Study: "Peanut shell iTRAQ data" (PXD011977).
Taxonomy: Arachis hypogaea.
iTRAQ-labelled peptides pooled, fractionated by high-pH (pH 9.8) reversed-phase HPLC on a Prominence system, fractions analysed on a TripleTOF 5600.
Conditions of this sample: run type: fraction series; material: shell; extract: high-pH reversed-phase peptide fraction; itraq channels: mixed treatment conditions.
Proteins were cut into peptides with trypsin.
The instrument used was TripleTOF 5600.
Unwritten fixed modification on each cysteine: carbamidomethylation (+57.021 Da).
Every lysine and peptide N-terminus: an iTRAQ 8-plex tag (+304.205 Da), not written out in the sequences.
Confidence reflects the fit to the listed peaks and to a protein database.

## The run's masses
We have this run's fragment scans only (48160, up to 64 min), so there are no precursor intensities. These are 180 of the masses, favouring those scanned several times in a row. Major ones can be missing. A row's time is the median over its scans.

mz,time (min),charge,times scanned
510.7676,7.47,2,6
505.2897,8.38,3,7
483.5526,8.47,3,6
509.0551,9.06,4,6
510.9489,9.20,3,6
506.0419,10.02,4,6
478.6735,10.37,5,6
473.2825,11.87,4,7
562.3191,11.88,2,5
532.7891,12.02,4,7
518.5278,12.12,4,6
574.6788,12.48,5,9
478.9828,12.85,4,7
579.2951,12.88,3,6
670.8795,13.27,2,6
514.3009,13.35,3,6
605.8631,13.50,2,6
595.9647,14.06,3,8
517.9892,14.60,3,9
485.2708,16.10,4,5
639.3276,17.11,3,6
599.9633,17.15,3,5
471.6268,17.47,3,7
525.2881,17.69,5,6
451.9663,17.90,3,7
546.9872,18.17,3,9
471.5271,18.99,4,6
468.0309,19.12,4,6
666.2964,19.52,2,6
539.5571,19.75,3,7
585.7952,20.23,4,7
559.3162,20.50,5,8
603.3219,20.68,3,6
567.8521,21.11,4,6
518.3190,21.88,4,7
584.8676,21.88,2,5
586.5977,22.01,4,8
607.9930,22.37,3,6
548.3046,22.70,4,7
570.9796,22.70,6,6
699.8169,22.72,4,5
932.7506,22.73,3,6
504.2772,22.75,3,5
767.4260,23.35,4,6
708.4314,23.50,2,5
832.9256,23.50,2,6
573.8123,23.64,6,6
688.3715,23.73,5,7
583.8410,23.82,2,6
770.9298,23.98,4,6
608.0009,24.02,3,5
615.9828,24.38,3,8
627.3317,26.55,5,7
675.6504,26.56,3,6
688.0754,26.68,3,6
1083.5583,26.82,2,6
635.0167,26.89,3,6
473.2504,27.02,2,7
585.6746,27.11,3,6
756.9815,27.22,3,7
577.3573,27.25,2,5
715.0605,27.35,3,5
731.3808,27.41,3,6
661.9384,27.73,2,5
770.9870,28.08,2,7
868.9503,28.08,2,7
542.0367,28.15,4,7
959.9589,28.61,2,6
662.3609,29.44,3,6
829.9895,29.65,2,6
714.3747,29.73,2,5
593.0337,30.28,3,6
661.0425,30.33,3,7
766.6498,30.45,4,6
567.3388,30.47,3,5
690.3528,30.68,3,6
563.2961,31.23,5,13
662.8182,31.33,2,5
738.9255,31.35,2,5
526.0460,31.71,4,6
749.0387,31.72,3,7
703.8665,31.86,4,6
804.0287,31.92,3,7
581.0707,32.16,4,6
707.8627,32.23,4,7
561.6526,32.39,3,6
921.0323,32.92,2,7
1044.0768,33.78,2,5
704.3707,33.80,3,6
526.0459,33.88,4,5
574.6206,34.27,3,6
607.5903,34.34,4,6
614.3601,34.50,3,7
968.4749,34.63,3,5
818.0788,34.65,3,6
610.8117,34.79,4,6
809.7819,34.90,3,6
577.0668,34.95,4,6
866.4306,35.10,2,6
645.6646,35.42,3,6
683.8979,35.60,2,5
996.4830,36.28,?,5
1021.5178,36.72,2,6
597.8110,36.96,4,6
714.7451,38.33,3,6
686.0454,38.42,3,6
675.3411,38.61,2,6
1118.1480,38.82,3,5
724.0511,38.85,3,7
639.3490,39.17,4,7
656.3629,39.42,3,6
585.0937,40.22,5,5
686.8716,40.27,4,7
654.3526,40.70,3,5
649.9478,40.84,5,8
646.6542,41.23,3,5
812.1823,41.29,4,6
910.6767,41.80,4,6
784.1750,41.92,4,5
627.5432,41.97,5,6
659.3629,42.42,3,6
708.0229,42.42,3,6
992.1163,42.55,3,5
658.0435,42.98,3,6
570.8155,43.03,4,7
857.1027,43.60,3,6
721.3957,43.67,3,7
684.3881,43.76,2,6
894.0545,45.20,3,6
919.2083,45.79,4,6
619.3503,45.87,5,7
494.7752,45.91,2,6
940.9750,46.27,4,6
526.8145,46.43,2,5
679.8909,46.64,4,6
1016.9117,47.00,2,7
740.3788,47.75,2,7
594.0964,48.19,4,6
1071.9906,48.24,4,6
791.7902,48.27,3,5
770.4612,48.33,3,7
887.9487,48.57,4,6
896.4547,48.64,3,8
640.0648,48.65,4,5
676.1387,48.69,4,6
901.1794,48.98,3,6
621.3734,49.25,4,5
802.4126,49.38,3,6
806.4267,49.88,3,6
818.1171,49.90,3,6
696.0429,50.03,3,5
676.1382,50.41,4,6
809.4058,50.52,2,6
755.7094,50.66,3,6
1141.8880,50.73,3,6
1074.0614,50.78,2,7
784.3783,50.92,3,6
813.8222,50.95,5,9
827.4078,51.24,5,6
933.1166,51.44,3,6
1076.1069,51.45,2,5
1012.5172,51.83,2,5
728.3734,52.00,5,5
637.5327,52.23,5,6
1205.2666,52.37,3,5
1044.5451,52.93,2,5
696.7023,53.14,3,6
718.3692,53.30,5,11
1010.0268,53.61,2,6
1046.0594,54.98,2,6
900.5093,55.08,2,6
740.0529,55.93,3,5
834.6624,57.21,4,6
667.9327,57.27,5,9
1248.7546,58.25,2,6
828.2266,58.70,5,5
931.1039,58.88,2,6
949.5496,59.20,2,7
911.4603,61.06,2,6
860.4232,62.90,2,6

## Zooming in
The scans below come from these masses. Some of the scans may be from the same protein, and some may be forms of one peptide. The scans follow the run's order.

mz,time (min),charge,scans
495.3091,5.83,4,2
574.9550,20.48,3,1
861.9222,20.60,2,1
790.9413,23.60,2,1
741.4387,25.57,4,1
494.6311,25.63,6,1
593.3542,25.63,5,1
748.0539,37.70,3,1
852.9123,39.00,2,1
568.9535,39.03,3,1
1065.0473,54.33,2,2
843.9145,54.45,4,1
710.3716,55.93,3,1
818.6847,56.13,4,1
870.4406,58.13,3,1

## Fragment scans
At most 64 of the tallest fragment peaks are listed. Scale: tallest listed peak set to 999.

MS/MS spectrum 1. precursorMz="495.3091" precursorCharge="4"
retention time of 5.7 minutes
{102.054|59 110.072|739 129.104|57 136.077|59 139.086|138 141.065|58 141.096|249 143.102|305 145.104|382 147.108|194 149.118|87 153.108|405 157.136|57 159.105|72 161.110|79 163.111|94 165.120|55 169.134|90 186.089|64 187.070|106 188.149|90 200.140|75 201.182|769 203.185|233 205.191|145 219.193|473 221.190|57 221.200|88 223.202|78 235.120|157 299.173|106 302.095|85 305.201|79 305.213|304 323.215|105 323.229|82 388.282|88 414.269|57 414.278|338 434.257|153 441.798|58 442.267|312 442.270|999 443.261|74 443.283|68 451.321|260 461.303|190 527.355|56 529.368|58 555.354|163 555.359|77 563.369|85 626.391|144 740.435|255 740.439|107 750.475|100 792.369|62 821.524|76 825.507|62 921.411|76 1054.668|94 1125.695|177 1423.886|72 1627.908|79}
Assigned peaks: immonium H (110.072) | internal IAN (299.173) | whole tag (305.213) | a1 (414.278) | b1 (442.270) | y1 (451.321) | a2 (527.355) | b2 (555.354) | y5^2 (563.369) | b3 (626.391) | b4 (740.435) | y4 (1054.668) | y8 (1423.886)
Assignment: HIANIAGNKK (0.99)

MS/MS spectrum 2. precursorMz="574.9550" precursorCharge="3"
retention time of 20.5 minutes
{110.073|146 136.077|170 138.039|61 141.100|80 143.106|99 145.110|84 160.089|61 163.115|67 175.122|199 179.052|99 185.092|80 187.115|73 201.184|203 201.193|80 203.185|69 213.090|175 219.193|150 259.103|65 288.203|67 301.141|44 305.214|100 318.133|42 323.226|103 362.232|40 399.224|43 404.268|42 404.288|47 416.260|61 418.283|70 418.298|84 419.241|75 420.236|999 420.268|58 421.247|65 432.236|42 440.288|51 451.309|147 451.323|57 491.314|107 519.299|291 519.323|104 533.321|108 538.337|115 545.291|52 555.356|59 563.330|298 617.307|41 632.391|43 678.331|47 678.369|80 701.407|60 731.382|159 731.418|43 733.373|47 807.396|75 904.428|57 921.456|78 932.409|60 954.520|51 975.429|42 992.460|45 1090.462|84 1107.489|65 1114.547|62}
Assigned peaks: y1 (175.122) | y2 (288.203) | whole tag (305.214) | y3 (416.260) | b1 (420.236) | a2 (491.314) | b2 (519.299) | y4 (563.330) | y5 (678.369) | b4 (731.382) | y6 (807.396) | y7-17 (904.428) | y7 (921.456) | y8 (992.460) | y9-17 (1090.462) | y9 (1107.489)
Assignment: DVPDANEDFQLR (0.99)

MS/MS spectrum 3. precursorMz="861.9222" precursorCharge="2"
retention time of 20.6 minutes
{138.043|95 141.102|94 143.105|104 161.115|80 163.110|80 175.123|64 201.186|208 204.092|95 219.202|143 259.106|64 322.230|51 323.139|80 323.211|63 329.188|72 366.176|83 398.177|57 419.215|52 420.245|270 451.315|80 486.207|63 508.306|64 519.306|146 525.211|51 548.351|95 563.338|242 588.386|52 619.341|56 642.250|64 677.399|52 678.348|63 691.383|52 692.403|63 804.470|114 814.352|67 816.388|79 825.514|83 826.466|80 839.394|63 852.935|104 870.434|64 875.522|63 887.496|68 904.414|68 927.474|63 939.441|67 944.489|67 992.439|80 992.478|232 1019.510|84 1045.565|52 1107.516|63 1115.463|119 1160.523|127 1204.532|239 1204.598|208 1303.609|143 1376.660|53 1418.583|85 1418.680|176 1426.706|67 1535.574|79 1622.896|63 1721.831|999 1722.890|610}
The same neutral mass as scan 2, in a different charge state and at about the same time. Shared peaks include scan 2's b1, b2, y4 and y8.
Assigned peaks: b1 (420.245) | b2 (519.306) | y4 (563.338) | y5 (678.348) | precursor-18^2 (852.935) | y7-17 (904.414) | y8 (992.478) | y9 (1107.516) | b8 (1160.523) | y11 (1303.609)
Assignment: DVPDANEDFQLR (0.99)

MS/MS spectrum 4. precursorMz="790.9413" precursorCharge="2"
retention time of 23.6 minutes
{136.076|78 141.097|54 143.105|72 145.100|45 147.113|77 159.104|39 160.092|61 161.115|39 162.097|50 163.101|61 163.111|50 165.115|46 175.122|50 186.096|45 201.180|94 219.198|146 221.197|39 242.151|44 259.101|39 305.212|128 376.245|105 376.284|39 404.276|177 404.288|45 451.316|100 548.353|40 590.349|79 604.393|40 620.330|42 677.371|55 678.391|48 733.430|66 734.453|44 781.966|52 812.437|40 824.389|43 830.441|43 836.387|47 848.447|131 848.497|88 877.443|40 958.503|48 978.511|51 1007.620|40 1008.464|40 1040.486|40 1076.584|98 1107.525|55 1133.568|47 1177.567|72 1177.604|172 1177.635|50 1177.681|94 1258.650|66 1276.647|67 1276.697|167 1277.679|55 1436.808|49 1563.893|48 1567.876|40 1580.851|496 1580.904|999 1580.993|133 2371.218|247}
Assigned peaks: y1 (175.122) | whole tag (305.212) | a1 (376.284) | b1 (404.276) | b3 (604.393) | b4 (733.430) | y7-18 (830.441) | y7 (848.447) | y9 (1076.584) | y10 (1177.635)
Assignment: VTVEPQTLSFR (0.90)

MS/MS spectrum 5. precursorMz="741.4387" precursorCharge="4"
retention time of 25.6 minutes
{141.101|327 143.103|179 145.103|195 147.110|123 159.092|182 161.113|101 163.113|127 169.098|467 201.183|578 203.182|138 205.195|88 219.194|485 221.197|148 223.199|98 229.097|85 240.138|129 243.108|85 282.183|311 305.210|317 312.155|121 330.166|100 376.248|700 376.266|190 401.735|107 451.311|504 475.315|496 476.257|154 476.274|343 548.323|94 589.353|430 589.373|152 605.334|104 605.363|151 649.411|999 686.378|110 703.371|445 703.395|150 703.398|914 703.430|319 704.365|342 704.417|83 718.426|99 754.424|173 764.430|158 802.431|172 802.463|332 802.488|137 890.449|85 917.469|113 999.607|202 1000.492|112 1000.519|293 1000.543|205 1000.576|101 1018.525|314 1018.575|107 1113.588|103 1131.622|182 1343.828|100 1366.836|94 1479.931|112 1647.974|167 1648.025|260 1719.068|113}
Assigned peaks: whole tag (305.210) | internal N[Deamidated]TI-18 (312.155) | internal N[Deamidated]TI (330.166) | b1 (376.248) | y1 (451.311) | b2 (475.315) | b3 (589.353) | y3 (649.411) | b4-17 (686.378) | b4 (703.398) | y4 (764.430) | b5 (802.463) | b7-18 (1000.543) | b7 (1018.525) | b8 (1131.622) | y7 (1366.836) | y8 (1479.931) | y10 (1648.025) | y11 (1719.068)
Assignment: AVNNVN[Deamidated]TIIAPALIGKDPTK (0.95)

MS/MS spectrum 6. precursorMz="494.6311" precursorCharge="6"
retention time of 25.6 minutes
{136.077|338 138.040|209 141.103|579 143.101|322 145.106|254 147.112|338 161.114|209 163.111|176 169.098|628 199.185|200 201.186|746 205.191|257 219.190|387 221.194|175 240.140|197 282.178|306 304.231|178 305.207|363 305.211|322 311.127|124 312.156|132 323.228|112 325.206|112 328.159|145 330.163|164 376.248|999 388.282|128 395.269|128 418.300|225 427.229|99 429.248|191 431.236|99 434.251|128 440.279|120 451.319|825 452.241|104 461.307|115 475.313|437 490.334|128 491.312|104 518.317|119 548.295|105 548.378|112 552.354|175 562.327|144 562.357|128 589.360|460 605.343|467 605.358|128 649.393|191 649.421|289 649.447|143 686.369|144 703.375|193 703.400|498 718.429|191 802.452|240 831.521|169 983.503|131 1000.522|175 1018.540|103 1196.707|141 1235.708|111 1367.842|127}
The same neutral mass as scan 5, at another charge and at about the same time. Recurring here: that scan's b1, b2, b3, b4, b5, b7, y1 and y3.
Assigned peaks: internal IAP (282.178) | whole tag (305.211) | internal N[Deamidated]TI-18 (312.156) | y3^2 (325.206) | internal VNN (328.159) | internal N[Deamidated]TI (330.163) | b1 (376.248) | internal VNNV (427.229) | y1 (451.319) | b2 (475.313) | y2 (552.354) | b3 (589.360) | y3 (649.421) | b4-17 (686.369) | b4 (703.400) | b5 (802.452) | b7-18 (1000.522) | b7 (1018.540) | y18-18^2 (1235.708)
Assignment: AVNNVN[Deamidated]TIIAPALIGKDPTK (0.60)

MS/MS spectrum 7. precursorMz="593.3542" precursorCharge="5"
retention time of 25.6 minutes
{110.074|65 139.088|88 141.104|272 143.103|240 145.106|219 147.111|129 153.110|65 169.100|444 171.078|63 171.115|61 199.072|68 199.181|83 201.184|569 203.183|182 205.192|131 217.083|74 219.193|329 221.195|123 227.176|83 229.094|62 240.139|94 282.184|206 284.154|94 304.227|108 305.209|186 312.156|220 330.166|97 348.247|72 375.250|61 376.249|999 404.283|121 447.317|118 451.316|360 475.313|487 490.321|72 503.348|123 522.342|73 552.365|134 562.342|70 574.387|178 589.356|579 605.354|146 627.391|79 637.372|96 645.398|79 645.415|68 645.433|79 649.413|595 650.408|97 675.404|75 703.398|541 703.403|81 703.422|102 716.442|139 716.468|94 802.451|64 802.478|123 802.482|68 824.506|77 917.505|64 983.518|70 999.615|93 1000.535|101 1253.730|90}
Same neutral mass as scan 5, at another charge and at about the same time. Shared peaks include that scan's b1, b2, b3, b4, b5, y1 and y3.
Assigned peaks: internal N[Deamidated]TI-18 (312.156) | internal N[Deamidated]TI (330.166) | b1 (376.249) | a2 (447.317) | y1 (451.316) | b2 (475.313) | y2 (552.365) | b3 (589.356) | internal GKD (605.354) | y6^2 (627.391) | y3 (649.413) | y7-17^2 (675.404) | b4 (703.403) | b5 (802.478) | y10^2 (824.506) | b6 (917.505) | b7-18 (1000.535)
Assignment: AVNNVN[Deamidated]TIIAPALIGKDPTK (0.90); alternatively AVNNVNTIIAPALIGKDPTK with an M+1 precursor (0.05)

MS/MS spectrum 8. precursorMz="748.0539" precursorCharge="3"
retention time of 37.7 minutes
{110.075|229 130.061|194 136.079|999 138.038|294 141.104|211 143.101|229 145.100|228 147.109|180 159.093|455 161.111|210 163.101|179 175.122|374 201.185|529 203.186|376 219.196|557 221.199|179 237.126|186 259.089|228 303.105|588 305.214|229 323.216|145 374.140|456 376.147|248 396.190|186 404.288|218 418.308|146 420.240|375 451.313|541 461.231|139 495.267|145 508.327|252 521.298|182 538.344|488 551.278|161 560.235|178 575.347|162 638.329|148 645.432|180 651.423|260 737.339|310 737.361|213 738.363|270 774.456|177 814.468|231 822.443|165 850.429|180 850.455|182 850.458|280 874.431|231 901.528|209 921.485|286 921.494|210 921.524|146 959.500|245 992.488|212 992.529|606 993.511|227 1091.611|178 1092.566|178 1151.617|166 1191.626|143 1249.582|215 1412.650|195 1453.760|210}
Assigned peaks: immonium Y (136.079) | whole tag (305.214) | b1 (420.240) | y1 (451.313) | y2 (538.344) | y3 (651.423) | b4 (737.361) | b5 (850.455) | y5 (901.528) | b6 (921.485) | b7 (992.529) | y7 (1151.617)
Assignment: DTSELAAVYSSYISK (0.90)

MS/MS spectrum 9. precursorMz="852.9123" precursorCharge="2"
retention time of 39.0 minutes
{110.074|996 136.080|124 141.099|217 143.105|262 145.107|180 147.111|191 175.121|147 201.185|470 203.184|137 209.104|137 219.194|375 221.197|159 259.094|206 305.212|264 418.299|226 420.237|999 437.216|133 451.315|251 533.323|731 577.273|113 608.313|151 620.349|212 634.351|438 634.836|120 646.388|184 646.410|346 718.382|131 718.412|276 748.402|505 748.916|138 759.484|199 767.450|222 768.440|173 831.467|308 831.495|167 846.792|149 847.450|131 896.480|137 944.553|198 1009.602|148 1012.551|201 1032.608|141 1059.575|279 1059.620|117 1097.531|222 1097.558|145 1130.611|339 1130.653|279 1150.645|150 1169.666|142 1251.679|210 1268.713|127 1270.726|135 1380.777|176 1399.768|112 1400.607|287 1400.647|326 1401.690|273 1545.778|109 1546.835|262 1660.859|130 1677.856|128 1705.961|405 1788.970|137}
Assigned peaks: y1 (175.121) | whole tag (305.212) | b3 (608.313) | y8 (1097.531)
Assignment: SSEPSLEYWFR (0.60)

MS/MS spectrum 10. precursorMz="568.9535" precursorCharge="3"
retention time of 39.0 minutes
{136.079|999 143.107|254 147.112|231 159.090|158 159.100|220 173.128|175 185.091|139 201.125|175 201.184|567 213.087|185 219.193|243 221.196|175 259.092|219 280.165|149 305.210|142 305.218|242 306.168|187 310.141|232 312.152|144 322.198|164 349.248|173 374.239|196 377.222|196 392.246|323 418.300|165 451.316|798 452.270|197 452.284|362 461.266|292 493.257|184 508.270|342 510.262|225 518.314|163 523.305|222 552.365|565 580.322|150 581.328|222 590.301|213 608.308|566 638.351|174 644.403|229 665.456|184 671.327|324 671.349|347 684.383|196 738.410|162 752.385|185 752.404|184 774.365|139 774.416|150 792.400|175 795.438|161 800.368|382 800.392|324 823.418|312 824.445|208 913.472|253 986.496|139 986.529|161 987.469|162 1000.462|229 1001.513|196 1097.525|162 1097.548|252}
Assigned peaks: immonium W (159.090) | b1 (392.246) | b2-18 (461.266) | y3 (508.270) | a3 (580.322) | b3-18 (590.301) | b3 (608.308) | y4 (671.327) | b5 (792.400) | y5 (800.368) | y6 (913.472) | y8 (1097.548)
Assignment: SSEPSLEYWFR (0.99)

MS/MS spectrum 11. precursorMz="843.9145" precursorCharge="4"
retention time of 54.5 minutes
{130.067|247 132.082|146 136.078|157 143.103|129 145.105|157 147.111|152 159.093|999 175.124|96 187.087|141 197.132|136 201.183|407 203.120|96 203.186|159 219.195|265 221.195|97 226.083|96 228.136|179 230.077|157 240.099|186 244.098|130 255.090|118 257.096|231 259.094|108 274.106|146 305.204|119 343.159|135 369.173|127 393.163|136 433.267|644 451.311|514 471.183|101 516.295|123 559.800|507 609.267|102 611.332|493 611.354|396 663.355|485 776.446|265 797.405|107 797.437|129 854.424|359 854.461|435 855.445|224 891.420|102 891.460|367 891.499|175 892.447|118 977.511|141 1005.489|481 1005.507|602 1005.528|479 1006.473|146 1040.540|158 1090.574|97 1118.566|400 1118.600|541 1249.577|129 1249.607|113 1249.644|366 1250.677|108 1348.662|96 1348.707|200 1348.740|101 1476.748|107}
Assigned peaks: immonium W (159.093) | internal NL (228.136) | internal DN (230.077) | internal IDN (343.159) | b1 (433.267) | y1 (451.311) | y2 (611.354) | b3 (663.355) | b4 (776.446) | y3 (797.437) | y4 (854.461) | b5 (891.460) | b6 (1005.507) | y5 (1040.540) | b7 (1118.600) | b8 (1249.644) | b9 (1348.707) | b10 (1476.748)
Assignment: QTEIDNLMVQQLDGTVNEWGWCK (0.99)

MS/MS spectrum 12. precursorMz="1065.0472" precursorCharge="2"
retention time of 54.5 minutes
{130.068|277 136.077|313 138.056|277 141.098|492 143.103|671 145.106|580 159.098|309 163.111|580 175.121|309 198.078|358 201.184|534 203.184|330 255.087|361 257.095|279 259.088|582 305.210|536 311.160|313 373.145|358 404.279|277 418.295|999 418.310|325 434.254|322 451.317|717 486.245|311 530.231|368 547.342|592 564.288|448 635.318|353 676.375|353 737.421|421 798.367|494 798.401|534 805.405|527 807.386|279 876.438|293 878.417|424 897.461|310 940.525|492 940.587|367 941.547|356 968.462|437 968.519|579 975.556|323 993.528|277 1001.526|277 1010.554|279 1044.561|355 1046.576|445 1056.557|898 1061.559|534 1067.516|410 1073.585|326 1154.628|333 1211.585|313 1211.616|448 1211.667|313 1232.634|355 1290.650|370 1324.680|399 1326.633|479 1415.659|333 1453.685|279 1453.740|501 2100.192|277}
Assigned peaks: immonium Y (136.077) | y1 (175.121) | whole tag (305.210) | b1 (418.295) | b2 (547.342) | y5 (564.288) | y6 (635.318) | b3 (676.375) | y7 (798.401) | y8 (897.461) | b7-18 (1044.561) | precursor-17^2 (1056.557) | y12 (1211.616) | y13 (1324.680) | y14 (1453.740)
Assignment: IEEELGSVAVYAGANFR (0.99)

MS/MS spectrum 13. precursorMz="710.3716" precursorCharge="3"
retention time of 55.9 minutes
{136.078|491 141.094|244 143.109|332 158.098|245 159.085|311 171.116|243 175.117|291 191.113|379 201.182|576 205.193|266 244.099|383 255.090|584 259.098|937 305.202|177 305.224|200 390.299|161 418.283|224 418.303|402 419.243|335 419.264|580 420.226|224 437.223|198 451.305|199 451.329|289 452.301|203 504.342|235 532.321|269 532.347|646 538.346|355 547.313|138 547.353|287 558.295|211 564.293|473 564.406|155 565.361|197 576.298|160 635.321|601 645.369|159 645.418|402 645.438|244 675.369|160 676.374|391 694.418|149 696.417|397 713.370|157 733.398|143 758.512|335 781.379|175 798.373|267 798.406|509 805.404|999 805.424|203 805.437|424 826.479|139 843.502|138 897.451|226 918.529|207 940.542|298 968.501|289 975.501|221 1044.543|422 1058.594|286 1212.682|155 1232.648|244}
The same neutral mass as scan 12, in a different charge state. Recurring here: scan 12's b1, b3, y1, y5, y6 and y8.
Assigned peaks: immonium Y (136.078) | y1 (175.117) | a1 (390.299) | b1 (418.303) | y5 (564.293) | y6 (635.321) | b3 (676.374) | y7 (798.373) | b4 (805.424) | y8 (897.451) | y9 (968.501) | b7-18 (1044.543) | b9 (1232.648)
Assignment: IEEELGSVAVYAGANFR (0.99)

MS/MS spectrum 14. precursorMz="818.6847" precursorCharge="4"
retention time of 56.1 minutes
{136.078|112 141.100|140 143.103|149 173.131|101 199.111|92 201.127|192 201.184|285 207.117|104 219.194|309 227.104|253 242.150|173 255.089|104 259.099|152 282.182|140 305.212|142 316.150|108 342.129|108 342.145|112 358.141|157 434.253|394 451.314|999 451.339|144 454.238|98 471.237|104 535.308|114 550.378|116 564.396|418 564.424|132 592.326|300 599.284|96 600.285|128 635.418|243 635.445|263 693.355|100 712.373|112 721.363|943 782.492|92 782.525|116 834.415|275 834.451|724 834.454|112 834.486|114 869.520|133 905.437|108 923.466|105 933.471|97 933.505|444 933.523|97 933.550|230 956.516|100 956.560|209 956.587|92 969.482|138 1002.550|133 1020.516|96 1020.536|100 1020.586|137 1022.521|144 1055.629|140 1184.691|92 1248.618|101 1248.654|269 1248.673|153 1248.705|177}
Assigned peaks: internal LQ (242.150) | whole tag (305.212) | internal SLD (316.150) | internal DPE (342.129) | internal PEM (358.141) | b1 (434.253) | y1 (451.314) | b2 (535.308) | y2 (564.396) | b3 (592.326) | internal PEMLQ (599.284) | y3 (635.445) | b4 (721.363) | y4 (782.492) | b5 (834.451) | y5 (869.520) | b6 (933.523) | y6 (956.560) | b7-18 (1002.550) | b7 (1020.536) | y7 (1055.629) | y8 (1184.691) | b9 (1248.654)
Assignment: ETGELVSLDPEMLQLQEVSSFALK (0.99)

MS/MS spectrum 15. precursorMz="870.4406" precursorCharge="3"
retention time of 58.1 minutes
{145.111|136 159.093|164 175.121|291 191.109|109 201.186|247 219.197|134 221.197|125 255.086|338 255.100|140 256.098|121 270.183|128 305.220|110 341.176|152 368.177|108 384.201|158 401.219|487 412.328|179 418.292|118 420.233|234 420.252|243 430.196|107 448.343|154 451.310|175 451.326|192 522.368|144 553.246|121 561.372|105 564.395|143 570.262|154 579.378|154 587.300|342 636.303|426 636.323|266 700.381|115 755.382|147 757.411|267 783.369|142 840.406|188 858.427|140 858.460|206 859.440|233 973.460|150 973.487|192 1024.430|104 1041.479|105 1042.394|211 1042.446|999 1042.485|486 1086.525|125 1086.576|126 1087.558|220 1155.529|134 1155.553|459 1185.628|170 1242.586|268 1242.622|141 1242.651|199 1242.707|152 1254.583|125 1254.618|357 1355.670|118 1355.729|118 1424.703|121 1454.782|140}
Assigned peaks: immonium W (159.093) | y1 (175.121) | internal VIG (270.183) | y3 (401.219) | b1 (420.233) | y4-17 (570.262) | y4 (587.300) | b3 (636.323) | y5 (700.381) | y6 (757.411) | b4 (783.369) | b5 (840.406) | y7 (858.460) | y8 (973.487) | b7 (1042.446) | y9 (1086.576) | b8 (1155.553) | y10 (1185.628) | y11 (1242.651) | b9 (1254.618) | y12 (1355.729) | b11 (1424.703) | y13 (1454.782)
Assignment: DTDFGSDLVIGVIDTGIWPER (0.99)

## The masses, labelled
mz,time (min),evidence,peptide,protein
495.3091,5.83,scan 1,HIANIAGNKK,phosphopyruvate hydratase (A0A444YP26)
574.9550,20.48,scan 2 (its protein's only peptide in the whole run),DVPDANEDFQLR,MBD domain-containing protein (A0A445D358) (rests on one peptide)
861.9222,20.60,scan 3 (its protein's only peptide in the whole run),DVPDANEDFQLR,MBD domain-containing protein (A0A445D358) (rests on one peptide)
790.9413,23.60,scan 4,VTVEPQTLSFR,Subtilisin-like protease SBT1.5 (A0A445ADC0)
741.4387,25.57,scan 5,AVNNVN[Deamidated]TIIAPALIGKDPTK,phosphopyruvate hydratase (A0A444YP26)
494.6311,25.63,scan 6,AVNNVN[Deamidated]TIIAPALIGKDPTK (uncertain),"phosphopyruvate hydratase (A0A444YP26), if the peptide is right"
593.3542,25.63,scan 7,AVNNVN[Deamidated]TIIAPALIGKDPTK,phosphopyruvate hydratase (A0A444YP26)
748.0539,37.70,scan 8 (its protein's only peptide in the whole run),DTSELAAVYSSYISK,"Bifunctional dethiobiotin synthetase/7,8-diamino-pelargonic acid aminotransferase (A0A445AV36) (rests on one peptide)"
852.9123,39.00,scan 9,SSEPSLEYWFR (uncertain),"EF-hand domain-containing protein (A0A444XQJ0), if the peptide is right"
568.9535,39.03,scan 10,SSEPSLEYWFR,EF-hand domain-containing protein (A0A444XQJ0)
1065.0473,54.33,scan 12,IEEELGSVAVYAGANFR,a variant or close relative of phosphopyruvate hydratase (A0A444YP26)
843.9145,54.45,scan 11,QTEIDNLMVQQLDGTVNEWGWCK,phosphopyruvate hydratase (A0A444YP26)
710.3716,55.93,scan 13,IEEELGSVAVYAGANFR,a variant or close relative of phosphopyruvate hydratase (A0A444YP26)
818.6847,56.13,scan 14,ETGELVSLDPEMLQLQEVSSFALK,EF-hand domain-containing protein (A0A444XQJ0)
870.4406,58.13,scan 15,DTDFGSDLVIGVIDTGIWPER,Subtilisin-like protease SBT1.5 (A0A445ADC0)

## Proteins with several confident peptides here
- Scans 1, 5, 7, 11, 12 and 13: 4 peptides of phosphopyruvate hydratase (Ahy_B06g082926, A0A444YP26) or of its close relatives. Scan 6 may belong here too.
- Scans 4 and 15: 2 peptides of Subtilisin-like protease SBT1.5 (Ahy_B02g057863, A0A445ADC0). These scans cover residues 142-162 and 738-748 of its 802 residues.
- Scans 10 and 14: 2 peptides of EF-hand domain-containing protein (Ahy_B09g097843, A0A444XQJ0). These scans cover residues 5-28 and 391-401 of its 539 residues. Scan 9 may belong here too.